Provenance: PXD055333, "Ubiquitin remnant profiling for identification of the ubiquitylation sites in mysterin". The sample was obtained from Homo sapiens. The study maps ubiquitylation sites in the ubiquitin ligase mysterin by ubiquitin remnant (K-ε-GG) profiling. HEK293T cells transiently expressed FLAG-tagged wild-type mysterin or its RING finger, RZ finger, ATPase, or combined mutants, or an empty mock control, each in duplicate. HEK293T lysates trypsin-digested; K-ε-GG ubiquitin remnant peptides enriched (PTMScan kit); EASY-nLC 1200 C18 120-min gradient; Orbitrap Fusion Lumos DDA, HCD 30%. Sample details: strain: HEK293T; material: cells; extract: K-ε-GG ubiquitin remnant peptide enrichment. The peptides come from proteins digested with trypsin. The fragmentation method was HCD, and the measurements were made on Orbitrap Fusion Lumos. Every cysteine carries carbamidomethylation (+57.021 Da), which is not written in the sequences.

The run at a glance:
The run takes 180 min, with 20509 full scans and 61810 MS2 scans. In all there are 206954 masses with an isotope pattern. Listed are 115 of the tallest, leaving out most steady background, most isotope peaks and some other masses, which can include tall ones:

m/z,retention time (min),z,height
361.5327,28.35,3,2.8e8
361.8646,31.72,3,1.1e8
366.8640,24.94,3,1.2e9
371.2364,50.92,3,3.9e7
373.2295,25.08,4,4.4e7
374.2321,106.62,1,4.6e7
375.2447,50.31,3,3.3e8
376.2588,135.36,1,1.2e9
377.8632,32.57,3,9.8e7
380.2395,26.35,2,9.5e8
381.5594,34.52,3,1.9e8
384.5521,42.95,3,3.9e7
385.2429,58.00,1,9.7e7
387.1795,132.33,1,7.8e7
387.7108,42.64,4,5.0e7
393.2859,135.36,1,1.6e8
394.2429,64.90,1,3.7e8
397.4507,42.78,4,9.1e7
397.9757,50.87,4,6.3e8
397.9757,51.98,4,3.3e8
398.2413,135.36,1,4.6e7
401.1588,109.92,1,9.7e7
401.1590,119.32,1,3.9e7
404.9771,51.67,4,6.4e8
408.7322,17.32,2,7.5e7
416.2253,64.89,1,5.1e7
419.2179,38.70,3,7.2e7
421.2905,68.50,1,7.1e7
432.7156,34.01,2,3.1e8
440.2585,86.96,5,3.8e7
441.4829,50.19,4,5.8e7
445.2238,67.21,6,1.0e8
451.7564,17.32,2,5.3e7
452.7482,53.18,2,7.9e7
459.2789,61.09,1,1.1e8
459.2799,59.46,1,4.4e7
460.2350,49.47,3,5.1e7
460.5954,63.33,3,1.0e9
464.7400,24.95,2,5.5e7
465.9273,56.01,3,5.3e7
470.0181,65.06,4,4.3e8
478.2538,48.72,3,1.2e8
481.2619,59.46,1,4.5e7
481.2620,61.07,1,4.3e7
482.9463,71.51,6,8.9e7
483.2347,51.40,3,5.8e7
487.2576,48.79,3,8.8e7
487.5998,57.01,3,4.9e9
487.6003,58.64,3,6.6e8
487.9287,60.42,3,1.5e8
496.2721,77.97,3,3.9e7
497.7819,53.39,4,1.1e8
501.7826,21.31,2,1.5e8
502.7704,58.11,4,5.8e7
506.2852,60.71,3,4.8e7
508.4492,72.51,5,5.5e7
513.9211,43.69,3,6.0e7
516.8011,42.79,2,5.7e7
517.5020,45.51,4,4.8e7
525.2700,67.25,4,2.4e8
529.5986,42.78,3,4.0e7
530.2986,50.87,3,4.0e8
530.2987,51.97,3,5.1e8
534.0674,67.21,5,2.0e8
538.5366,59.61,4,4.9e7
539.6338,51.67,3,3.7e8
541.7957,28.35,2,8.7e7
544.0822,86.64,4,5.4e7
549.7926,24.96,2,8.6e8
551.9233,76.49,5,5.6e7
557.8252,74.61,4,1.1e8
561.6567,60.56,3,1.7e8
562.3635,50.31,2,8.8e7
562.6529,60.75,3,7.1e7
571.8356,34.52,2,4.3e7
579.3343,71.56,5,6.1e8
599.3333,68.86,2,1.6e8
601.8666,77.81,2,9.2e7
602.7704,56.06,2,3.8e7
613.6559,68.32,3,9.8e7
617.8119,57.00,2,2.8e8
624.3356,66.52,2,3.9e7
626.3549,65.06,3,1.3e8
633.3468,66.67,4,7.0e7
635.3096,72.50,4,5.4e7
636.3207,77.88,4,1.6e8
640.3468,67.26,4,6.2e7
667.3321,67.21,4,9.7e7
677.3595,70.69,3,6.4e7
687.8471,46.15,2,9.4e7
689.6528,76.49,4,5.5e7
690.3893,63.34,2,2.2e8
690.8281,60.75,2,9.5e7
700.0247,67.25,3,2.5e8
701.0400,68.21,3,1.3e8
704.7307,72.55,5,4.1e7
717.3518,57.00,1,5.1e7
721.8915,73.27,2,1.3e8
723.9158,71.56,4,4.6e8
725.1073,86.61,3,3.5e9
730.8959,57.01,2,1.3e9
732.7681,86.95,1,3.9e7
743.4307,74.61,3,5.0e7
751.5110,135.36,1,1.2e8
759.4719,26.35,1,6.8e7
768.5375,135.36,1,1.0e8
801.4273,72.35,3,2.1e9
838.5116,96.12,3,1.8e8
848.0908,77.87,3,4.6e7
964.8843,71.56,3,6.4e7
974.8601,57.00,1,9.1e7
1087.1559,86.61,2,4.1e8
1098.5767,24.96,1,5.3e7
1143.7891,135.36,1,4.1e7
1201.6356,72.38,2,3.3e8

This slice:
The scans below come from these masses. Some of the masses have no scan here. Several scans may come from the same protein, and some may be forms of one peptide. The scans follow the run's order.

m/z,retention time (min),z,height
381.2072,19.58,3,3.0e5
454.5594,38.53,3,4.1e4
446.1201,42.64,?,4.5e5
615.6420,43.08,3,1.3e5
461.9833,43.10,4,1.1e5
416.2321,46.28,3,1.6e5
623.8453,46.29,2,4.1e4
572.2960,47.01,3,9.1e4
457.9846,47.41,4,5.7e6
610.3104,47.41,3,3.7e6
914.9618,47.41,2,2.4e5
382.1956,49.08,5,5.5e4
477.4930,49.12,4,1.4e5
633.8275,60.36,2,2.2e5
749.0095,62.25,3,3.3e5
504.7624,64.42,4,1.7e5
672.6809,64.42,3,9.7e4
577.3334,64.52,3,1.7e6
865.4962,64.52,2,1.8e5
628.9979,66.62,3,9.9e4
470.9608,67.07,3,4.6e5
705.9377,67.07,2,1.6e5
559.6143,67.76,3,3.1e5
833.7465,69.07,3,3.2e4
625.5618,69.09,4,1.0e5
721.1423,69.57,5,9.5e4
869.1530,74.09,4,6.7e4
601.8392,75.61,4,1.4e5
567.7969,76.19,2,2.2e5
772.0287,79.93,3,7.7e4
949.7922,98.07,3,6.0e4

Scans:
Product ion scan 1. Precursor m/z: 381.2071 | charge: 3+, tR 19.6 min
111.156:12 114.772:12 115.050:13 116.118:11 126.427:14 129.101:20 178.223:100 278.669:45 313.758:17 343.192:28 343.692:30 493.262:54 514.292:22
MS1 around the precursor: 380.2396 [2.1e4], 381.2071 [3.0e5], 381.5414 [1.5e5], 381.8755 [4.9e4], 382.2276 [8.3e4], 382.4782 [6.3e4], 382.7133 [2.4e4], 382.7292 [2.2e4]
Assignment: NRK(+114.04)DELPR (35%)
Fragment matches: 343.192 y(7)+++, 514.292 y(4)

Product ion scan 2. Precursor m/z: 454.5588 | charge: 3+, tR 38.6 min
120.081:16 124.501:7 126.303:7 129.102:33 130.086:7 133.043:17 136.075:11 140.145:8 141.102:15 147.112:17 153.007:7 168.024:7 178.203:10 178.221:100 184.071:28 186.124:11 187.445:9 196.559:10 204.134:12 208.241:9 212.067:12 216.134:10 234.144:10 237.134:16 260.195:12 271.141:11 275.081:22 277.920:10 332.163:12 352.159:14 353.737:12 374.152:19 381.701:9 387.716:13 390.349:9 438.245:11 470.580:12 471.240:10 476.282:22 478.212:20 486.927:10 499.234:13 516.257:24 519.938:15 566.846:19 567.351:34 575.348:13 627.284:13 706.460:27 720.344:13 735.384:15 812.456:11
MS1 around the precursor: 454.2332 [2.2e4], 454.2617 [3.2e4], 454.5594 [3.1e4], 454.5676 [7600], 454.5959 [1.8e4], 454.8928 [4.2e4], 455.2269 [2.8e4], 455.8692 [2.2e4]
Assignment: HVDFQCVK(+114.04)SK (99%)
Fragment matches: 129.102 y(1)-H2O, 476.282 y(3), 133.043 imm. C(cam), 147.112 y(1), 237.134 b(2), 120.081 imm. F, 735.384 y(5), 352.159 b(3), 575.348 y(4), 627.284 b(5), 499.234 b(4), 234.144 y(2), 216.134 y(2)-H2O, 130.086 y(1)-NH3

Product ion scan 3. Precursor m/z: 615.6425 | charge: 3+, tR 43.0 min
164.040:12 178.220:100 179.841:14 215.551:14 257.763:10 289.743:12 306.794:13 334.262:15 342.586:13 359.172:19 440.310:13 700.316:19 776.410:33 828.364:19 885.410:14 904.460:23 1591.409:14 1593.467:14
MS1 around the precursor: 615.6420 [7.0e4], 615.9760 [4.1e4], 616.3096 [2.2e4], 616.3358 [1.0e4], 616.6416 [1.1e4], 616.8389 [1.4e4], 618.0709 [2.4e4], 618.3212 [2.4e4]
Assignment: NSHTIM(+15.99)QIQCK(+114.04)GGLK (85%) / NSHTIM(+15.99)QIQCKGGLK(+114.04) (5%)
Fragment matches (best match): 776.410 y(6), 904.460 y(7), 700.316 b(6), 828.364 b(7)

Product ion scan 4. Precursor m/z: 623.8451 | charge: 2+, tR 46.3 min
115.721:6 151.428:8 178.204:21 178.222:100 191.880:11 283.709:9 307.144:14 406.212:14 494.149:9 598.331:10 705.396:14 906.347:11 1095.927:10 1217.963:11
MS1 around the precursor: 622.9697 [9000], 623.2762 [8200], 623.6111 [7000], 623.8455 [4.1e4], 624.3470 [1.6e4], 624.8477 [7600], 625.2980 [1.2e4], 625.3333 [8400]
Assignment: LADK(+114.04)SVLVCK (90%)
Fragment matches: 406.212 y(3), 307.144 y(2), 705.396 y(6)

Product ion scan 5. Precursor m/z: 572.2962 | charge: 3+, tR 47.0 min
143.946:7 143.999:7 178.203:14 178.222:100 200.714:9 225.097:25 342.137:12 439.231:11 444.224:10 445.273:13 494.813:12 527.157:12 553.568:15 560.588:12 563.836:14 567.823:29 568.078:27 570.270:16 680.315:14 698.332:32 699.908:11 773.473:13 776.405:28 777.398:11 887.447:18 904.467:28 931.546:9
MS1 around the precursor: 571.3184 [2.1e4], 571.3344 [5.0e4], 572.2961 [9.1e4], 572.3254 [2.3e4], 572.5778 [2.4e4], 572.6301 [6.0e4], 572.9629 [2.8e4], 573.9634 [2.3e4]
Relative to scan 3, the neutral mass is about 130.04 Da lighter. The peaks in common include scan 3's y(6) and y(7). Shifted by that mass: that scan's b(6) to 570.270 (b(5) here), b(7) to 698.332 (b(6) here).
Assignment: SHTIMQIQCK(+114.04)GGLK (80%) / SHTIMQIQCKGGLK(+114.04) (5%)
Fragment matches (best match): 698.332 b(6), 776.405 y(6), 904.467 y(7), 225.097 b(2), 887.447 y(7)-NH3, 570.270 b(5), 680.315 b(6)-H2O, 439.231 b(4), 444.224 y(7)-NH3++

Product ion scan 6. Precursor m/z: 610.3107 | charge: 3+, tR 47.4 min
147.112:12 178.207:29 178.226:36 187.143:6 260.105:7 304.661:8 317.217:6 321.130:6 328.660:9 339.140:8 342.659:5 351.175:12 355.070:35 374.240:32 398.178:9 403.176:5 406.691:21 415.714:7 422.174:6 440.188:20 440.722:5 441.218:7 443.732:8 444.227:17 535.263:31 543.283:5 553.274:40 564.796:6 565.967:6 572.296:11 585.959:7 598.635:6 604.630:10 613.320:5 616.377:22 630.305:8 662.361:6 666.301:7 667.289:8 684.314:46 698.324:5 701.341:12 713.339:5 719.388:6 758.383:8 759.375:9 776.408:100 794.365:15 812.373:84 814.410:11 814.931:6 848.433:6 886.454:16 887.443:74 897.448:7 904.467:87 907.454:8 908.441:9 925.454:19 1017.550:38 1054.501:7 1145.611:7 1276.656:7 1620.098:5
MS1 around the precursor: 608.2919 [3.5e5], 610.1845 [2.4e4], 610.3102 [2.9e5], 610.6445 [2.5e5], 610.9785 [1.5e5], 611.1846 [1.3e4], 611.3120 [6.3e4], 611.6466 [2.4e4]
Compared with scan 3, this peptide measures about 16.00 Da lighter. The peaks in common include scan 3's y(6) and y(7). Moved by the same mass: scan 3's b(6) to 684.314, b(7) to 812.373.
Assignment: NSHTIMQIQCK(+114.04)GGLK (99%)
Fragment matches: 776.408 y(6), 904.467 y(7), 812.373 b(7), 887.443 y(7)-NH3, 684.314 b(6), 553.274 b(5), 1017.550 y(8), 374.240 y(4), 535.263 b(5)-H2O, 616.377 y(5), 406.691 b(7)++, 440.188 b(4), 925.454 b(8), 444.227 y(7)-NH3++, 794.365 b(7)-H2O, 147.112 y(1), 572.296 y(14)+++, 604.630 p-NH3+++, 398.178 b(7)-NH3++, 908.441 b(8)-NH3, 759.375 y(6)-NH3, 667.289 b(6)-NH3, 907.454 b(8)-H2O, 339.140 b(3), 1145.611 y(9), 1276.656 y(10), 666.301 b(6)-H2O, 260.105 internal-MQ, 564.796 y(9)-NH3++, 317.217 y(3), 422.174 b(4)-H2O, 321.130 b(3)-H2O, 342.659 b(6)++, 403.176 internal-CK(+114.04), 543.283 y(13)+++

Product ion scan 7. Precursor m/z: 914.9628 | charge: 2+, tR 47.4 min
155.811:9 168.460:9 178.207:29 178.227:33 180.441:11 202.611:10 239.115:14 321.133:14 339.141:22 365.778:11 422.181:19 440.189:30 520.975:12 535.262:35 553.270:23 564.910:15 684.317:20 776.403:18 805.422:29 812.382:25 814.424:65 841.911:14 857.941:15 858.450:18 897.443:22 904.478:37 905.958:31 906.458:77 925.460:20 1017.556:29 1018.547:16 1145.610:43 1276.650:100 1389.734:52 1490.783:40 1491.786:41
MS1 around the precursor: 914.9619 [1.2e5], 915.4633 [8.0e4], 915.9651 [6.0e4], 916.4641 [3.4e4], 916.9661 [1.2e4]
Same neutral mass as scan 6, in a different charge state and at about the same time. Shared peaks include that scan's b(4), b(5), b(6), b(8), y(6), y(8), y(9) and y(10).
Assignment: NSHTIMQIQCK(+114.04)GGLK (95%)
Fragment matches: 1276.650 y(10), 906.458 p-NH3++, 814.424 y(13)++, 1389.734 y(11), 1145.610 y(9), 1491.786 y(12) isotope, 1490.783 y(12), 535.262 b(5)-H2O, 905.958 p-H2O++, 440.189 b(4), 805.422 y(13)-H2O++, 1017.556 y(8), 553.270 b(5), 339.141 b(3), 925.460 b(8), 684.317 b(6), 422.181 b(4)-H2O, 776.403 y(6), 858.450 y(14)++ isotope, 857.941 y(14)++, 321.133 b(3)-H2O, 841.911 b(14)++, 239.115 internal-HT

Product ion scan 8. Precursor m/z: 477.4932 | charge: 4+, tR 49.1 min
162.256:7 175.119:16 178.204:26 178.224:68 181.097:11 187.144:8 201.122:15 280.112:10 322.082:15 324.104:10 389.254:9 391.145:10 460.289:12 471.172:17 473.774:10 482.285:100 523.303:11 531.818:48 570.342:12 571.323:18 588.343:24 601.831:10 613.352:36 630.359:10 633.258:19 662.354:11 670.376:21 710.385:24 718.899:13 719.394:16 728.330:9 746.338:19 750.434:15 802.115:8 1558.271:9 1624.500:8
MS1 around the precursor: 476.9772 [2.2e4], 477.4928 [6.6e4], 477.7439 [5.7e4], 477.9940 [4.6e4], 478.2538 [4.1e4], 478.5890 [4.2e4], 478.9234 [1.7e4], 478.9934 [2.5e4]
Assignment: YCFPNYVGRPK(+114.04)HVR (99%)
Fragment matches: 482.285 y(7)++, 531.818 y(8)++, 613.352 y(9)++, 710.385 y(11)-NH3++, 670.376 y(10)++, 471.172 b(3), 175.119 y(1), 719.394 y(11)++ isotope, 750.434 y(5), 718.899 y(11)++, 523.303 y(8)-NH3++, 324.104 b(2), 473.774 y(7)-NH3++

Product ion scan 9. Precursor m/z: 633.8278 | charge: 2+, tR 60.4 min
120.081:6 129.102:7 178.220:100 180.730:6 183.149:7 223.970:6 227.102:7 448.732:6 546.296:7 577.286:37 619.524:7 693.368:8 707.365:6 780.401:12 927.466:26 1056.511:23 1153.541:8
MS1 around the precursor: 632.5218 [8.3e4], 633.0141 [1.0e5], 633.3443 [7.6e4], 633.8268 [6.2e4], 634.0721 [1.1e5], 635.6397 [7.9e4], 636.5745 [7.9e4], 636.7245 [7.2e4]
Assignment: LPEFSFEK(+114.04)R (99%)
Fragment matches: 577.286 y(8)++, 927.466 y(6), 1056.511 y(7), 780.401 y(5), 693.368 y(4), 227.102 internal-PE, 546.296 y(3), 183.149 a(2), 120.081 imm. F

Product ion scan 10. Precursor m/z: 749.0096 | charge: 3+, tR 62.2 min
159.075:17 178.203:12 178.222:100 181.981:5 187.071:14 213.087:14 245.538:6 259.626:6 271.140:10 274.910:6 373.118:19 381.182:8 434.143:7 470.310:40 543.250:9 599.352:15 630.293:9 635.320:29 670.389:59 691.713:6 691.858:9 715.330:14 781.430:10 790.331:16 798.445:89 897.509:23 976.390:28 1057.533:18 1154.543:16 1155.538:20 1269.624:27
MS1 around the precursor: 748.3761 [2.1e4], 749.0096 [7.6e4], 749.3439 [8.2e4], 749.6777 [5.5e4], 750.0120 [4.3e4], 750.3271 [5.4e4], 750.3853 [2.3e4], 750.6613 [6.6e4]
Assignment: DAGGK(+114.04)SWCPDCVQAEPVVR (99%)
Fragment matches: 798.445 y(7), 670.389 y(6), 470.310 y(4), 635.320 y(11)++, 976.390 b(8), 1269.624 y(11), 897.509 y(8), 1155.538 y(10)-NH3, 373.118 internal-CPD, 1057.533 y(9), 159.075 a(2), 1154.543 y(10)-H2O, 599.352 y(5), 213.087 internal-PD, 715.330 y(12)++, 187.071 b(2), 781.430 y(7)-NH3, 543.250 b(5), 630.293 b(6)

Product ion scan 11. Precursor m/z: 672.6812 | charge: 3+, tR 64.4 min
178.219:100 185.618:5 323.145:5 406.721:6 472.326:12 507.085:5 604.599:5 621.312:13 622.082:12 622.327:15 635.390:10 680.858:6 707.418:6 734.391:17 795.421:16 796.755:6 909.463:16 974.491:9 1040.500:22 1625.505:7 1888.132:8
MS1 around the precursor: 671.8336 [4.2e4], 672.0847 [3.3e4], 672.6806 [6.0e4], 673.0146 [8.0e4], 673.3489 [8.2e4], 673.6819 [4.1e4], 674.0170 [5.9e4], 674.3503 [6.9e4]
Assignment: NAHLNALK(+114.04)MNCYALIR (99%)
Fragment matches: 1040.500 y(8), 734.391 b(7), 795.421 y(6), 909.463 y(7), 621.312 b(6), 472.326 y(4), 635.390 y(5), 323.145 b(3)

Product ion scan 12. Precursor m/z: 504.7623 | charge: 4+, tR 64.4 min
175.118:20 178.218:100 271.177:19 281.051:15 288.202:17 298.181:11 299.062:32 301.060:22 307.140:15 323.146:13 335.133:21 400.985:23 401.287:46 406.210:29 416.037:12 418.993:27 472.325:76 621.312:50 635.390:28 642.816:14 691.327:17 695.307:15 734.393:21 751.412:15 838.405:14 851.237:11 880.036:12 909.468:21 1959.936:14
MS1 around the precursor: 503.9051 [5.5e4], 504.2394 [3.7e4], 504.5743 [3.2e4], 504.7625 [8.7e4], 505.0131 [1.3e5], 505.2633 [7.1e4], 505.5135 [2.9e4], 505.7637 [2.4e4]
Same neutral mass as scan 11, at another charge and at about the same time. Recurring here: scan 11's b(3), b(6), b(7), y(4), y(5) and y(7).
Assignment: NAHLNALK(+114.04)MNCYALIR (99%)
Fragment matches: 472.325 y(4), 621.312 b(6), 401.287 y(3), 635.390 y(5), 734.393 b(7), 909.468 y(7), 175.118 y(1), 271.177 y(2)-NH3, 691.327 b(11)++, 288.202 y(2), 323.146 b(3)

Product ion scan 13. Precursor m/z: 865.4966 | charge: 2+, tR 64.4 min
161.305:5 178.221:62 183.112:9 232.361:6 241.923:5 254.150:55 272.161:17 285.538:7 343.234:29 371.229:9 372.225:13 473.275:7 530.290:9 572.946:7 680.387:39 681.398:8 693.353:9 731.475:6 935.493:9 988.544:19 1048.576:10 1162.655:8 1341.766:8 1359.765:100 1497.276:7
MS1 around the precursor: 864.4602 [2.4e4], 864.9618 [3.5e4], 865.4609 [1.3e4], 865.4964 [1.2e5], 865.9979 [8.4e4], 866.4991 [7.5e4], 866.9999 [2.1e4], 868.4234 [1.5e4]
Assignment: VTAVPTLLK(+114.04)YGTPQK (99%)
Fragment matches: 1359.765 y(11), 254.150 b(3)-H2O, 680.387 y(11)++, 343.234 a(4), 272.161 b(3), 372.225 y(3), 1048.576 y(8), 693.353 y(6), 371.229 b(4), 530.290 y(5), 935.493 y(7), 183.112 b(2)-H2O, 473.275 y(4)

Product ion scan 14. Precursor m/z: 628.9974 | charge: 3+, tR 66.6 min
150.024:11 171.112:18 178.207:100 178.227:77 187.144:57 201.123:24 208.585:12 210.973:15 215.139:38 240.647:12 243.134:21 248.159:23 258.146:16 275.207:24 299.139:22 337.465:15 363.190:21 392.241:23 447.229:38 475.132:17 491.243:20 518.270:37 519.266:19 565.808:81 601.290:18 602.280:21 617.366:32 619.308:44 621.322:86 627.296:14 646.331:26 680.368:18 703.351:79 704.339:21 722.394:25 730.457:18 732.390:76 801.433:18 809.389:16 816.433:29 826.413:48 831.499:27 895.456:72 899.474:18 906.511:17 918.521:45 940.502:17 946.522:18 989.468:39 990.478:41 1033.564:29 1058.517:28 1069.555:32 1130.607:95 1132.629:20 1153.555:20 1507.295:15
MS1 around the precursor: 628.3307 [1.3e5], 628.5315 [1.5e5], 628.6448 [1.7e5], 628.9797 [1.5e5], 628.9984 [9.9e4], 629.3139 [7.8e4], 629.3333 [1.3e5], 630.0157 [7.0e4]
Assignment: GLDGIK(+114.04)ELEIGQAGSQR (90%)
Fragment matches: 703.351 y(7), 447.229 y(4), 518.270 y(5), 1069.555 b(9), 816.433 y(8), 646.331 y(6), 680.368 b(6)-H2O, 171.112 b(2), 940.502 b(8), 258.146 a(3)

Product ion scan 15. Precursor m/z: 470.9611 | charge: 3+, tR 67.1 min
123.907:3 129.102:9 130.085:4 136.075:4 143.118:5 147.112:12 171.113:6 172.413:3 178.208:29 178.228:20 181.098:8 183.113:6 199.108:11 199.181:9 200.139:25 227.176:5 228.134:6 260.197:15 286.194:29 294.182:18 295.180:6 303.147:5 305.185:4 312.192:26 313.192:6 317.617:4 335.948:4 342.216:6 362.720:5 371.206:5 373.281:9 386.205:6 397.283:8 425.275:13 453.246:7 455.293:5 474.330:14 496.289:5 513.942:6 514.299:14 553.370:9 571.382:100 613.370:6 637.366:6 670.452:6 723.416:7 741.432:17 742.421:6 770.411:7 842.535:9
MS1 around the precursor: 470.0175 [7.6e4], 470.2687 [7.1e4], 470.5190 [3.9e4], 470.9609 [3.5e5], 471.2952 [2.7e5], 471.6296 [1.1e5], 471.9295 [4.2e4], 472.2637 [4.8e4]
Assignment: NLK(+114.04)VTAVPTLLK (99%)
Fragment matches: 571.382 y(5), 286.194 y(5)++, 312.192 internal-PTL, 200.139 a(2), 294.182 internal-PTL-H2O, 741.432 b(6), 260.197 y(2), 474.330 y(4), 514.299 internal-K(+114.04)VTA, 425.275 internal-PTLL, 147.112 y(1), 199.108 internal-PT, 199.181 internal-LL-CO, 129.102 y(1)-H2O, 842.535 y(8), 553.370 y(5)-H2O, 373.281 y(3), 181.098 internal-PT-H2O, 723.416 b(6)-H2O, 453.246 b(3)-NH3, 670.452 y(6), 171.113 internal-AV, 342.216 internal-K(+114.04)V, 228.134 b(2), 143.118 internal-AV-CO, 227.176 internal-LL, 130.085 y(1)-NH3

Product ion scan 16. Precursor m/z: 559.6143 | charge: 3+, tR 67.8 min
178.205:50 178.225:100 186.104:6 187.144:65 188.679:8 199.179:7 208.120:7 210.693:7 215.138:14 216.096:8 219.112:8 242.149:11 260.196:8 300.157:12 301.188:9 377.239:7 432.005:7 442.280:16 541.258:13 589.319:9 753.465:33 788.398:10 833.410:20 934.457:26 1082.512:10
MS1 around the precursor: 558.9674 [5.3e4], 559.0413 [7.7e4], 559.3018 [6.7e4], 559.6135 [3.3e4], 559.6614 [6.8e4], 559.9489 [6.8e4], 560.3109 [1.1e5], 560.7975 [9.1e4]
Assignment: TIFAYFTGSK(+114.04)DAGGK (60%) / TIFAYFTGSKDAGGK(+114.04) (30%)
Fragment matches (best match): 187.144 a(2), 934.457 y(9), 833.410 y(8), 215.138 b(2), 541.258 y(10)++, 788.398 y(14)++

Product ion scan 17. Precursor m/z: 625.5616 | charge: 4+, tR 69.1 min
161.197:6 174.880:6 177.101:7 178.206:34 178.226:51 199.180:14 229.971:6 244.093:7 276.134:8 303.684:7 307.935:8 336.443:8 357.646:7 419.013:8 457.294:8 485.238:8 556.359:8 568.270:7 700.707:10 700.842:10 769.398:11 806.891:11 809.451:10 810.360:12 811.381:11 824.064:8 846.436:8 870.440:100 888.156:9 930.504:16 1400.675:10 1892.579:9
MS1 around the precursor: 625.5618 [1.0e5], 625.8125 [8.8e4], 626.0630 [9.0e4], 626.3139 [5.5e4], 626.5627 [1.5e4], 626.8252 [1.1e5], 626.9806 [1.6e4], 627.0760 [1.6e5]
Assignment: AGFAGDQIPK(+114.04)YCFPNYVGRPK (90%)
Fragment matches: 870.440 y(13)++, 930.504 y(8), 810.360 internal-PK(+114.04)YCF, 700.842 y(11)++, 1400.675 y(11), 556.359 y(5), 457.294 y(4), 276.134 b(3), 244.093 internal-AGD

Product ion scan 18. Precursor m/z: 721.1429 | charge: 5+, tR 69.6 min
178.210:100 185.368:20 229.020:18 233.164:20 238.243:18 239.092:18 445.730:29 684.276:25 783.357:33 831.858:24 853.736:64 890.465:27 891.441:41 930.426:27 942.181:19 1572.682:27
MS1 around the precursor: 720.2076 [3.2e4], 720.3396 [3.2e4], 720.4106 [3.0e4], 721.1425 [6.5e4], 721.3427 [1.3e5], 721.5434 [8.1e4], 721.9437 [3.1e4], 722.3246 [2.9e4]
Assignment: HISEGCVFIYCQVGEK(+114.04)PYWKDPNNDFRK isolated at M+1 (30%) / HISEGCVFIYCQVGEKPYWK(+114.04)DPNNDFRK isolated at M+1 (30%)
Fragment matches (best match): 783.357 b(7), 445.730 y(7)++, 890.465 y(7), 930.426 b(8), 684.276 b(6)

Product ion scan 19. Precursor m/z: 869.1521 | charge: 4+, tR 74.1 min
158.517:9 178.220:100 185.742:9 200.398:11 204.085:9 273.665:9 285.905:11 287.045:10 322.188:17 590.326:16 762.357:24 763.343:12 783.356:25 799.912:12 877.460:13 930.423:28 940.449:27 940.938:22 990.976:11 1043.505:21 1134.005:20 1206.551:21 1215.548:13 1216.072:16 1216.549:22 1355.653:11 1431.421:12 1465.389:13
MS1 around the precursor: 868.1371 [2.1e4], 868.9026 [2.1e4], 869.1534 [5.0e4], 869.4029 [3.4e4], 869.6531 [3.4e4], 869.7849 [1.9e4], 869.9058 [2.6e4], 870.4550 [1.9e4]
Assignment: HISEGCVFIYCQVGEK(+114.04)PYWKDPNNDFR isolated at M+1 (45%) / HISEGCVFIYCQVGEKPYWK(+114.04)DPNNDFR isolated at M+1 (45%)
Fragment matches (best match): 930.423 b(8), 940.449 y(14)++, 783.356 b(7), 762.357 y(6), 1043.505 b(9), 1206.551 b(10), 1134.005 y(17)++, 322.188 y(2), 1215.548 y(18)++

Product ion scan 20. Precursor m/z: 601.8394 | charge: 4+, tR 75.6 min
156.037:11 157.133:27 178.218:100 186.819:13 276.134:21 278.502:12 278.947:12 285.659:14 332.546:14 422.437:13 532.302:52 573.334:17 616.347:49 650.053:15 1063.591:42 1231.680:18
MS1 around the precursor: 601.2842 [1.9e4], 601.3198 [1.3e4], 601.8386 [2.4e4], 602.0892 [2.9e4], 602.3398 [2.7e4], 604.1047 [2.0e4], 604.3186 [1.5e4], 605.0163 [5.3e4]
Assignment: AIFQLK(+114.04)SGTLPAPENIHNIVK (60%)
Fragment matches: 532.302 y(9)++, 616.347 y(11)++, 1063.591 y(9), 157.133 a(2), 276.134 internal-FQ, 1231.680 y(11), 573.334 b(5)

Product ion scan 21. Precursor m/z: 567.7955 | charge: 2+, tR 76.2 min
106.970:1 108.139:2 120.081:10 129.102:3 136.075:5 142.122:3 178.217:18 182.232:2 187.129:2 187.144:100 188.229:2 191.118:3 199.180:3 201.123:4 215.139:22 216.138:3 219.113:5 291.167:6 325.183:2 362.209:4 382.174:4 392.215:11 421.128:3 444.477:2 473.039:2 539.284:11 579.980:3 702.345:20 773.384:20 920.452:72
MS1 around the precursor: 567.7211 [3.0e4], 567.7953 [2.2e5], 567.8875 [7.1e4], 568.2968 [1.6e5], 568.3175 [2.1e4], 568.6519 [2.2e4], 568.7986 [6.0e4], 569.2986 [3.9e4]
Assignment: TIFAYFTGSK (99%)
Fragment matches: 187.144 a(2), 920.452 y(8), 215.139 b(2), 702.345 y(6), 773.384 y(7), 392.215 y(4), 539.284 y(5), 120.081 imm. F, 291.167 y(3), 136.075 imm. Y, 219.113 internal-FA, 382.174 internal-FAY, 362.209 b(3), 129.102 y(1)-H2O, 191.118 internal-FA-CO

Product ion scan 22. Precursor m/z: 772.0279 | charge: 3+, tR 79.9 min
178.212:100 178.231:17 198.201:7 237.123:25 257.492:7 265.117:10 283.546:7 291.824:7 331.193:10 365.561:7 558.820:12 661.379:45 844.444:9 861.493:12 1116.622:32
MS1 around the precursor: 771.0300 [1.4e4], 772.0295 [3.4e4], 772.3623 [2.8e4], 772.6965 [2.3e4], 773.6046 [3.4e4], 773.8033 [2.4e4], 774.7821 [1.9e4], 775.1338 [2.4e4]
Assignment: TYGTWWDQCPSASLPFK(+114.04)R (60%)
Fragment matches: 661.379 y(4), 1116.622 y(9), 237.123 a(2), 861.493 y(6), 558.820 y(9)++, 331.193 y(4)++, 265.117 b(2)

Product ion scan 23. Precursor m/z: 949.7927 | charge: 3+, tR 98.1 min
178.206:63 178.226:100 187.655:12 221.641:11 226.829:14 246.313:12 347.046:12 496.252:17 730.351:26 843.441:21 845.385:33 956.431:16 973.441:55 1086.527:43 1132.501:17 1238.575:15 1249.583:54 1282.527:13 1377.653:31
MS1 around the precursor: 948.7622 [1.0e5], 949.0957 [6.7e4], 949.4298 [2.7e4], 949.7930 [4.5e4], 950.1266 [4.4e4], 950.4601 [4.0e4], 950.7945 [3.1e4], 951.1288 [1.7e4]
Assignment: GNDELVK(+114.04)QEMLVQYLQDAYSFSR (90%)
Fragment matches: 973.441 y(8), 1249.583 y(10), 1086.527 y(9), 845.385 y(7), 1377.653 y(11), 730.351 y(6), 496.252 y(4)

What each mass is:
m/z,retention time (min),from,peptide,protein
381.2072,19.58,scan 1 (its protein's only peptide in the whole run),NRK(+114.04)DELPR (only a guess),"PDE11A, if the peptide is right (rests on one peptide)"
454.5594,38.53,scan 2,HVDFQCVK(+114.04)SK,BTBD10
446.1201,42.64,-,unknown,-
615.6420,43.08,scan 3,NSHTIM(+15.99)QIQCK(+114.04)GGLK (site uncertain),PIK3CA
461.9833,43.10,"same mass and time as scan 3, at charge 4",NSHTIM(+15.99)QIQCK(+114.04)GGLK (site uncertain),PIK3CA
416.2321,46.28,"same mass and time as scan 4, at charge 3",LADK(+114.04)SVLVCK,NCAPD2
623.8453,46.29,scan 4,LADK(+114.04)SVLVCK,NCAPD2
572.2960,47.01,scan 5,SHTIMQIQCK(+114.04)GGLK (site uncertain),PIK3CA
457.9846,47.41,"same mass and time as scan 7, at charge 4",NSHTIMQIQCK(+114.04)GGLK,PIK3CA
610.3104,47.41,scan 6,NSHTIMQIQCK(+114.04)GGLK,PIK3CA
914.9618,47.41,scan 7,NSHTIMQIQCK(+114.04)GGLK,PIK3CA
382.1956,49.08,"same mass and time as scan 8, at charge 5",YCFPNYVGRPK(+114.04)HVR,ACTR1A
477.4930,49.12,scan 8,YCFPNYVGRPK(+114.04)HVR,ACTR1A
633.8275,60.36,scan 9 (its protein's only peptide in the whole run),LPEFSFEK(+114.04)R,LNPK (rests on one peptide)
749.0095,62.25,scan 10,DAGGK(+114.04)SWCPDCVQAEPVVR,TXNDC17
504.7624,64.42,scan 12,NAHLNALK(+114.04)MNCYALIR,NCAPD2
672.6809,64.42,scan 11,NAHLNALK(+114.04)MNCYALIR,NCAPD2
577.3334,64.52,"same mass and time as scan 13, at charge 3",VTAVPTLLK(+114.04)YGTPQK,TXNDC17
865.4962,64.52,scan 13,VTAVPTLLK(+114.04)YGTPQK,TXNDC17
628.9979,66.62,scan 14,GLDGIK(+114.04)ELEIGQAGSQR,NCAPD2
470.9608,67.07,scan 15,NLK(+114.04)VTAVPTLLK,TXNDC17
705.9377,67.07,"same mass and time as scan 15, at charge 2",NLK(+114.04)VTAVPTLLK,TXNDC17
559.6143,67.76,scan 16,TIFAYFTGSK(+114.04)DAGGK (site uncertain),TXNDC17
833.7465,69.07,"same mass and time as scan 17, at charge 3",AGFAGDQIPK(+114.04)YCFPNYVGRPK,ACTR1A (or a close relative)
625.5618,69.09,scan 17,AGFAGDQIPK(+114.04)YCFPNYVGRPK,ACTR1A (or a close relative)
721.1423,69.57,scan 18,HISEGCVFIYCQVGEK(+114.04)PYWKDPNNDFRK isolated at M+1 (only a guess),"TXNDC17, if the peptide is right"
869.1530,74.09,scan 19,HISEGCVFIYCQVGEK(+114.04)PYWKDPNNDFR isolated at M+1 (site uncertain),TXNDC17
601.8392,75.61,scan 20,AIFQLK(+114.04)SGTLPAPENIHNIVK (uncertain),"PIGA, if the peptide is right"
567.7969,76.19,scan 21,TIFAYFTGSK,TXNDC17
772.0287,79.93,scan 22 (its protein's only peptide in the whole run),TYGTWWDQCPSASLPFK(+114.04)R (uncertain),"FBXL4, if the peptide is right (rests on one peptide)"
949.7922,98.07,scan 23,GNDELVK(+114.04)QEMLVQYLQDAYSFSR,NCAPD2

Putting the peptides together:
- Scans 3, 5, 6 and 7: 2 peptides of Phosphatidylinositol 4,5-bisphosphate 3-kinase catalytic subunit alpha isoform (PIK3CA, P42336). These scans cover residues 853-867 of its 1068 residues.
- Scans 4, 11, 12, 14 and 23: 4 peptides of Condensin complex subunit 1 (NCAPD2, Q15021). These scans cover residues 111-126, 413-422, 610-632 and 1296-1312 of its 1401 residues.
- Scans 8 and 17: 2 peptides of Alpha-centractin (ACTR1A, P61163). These scans cover residues 23-46 of its 376 residues. 1 of the peptides could also come from a close relative.
- Scans 10, 13, 15, 16, 19 and 21: 6 peptides of Thioredoxin domain-containing protein 17 (TXNDC17, Q9BRA2). These scans cover residues 26-54, 59-85 and 87-104 of its 123 residues. Scan 18 may belong here too.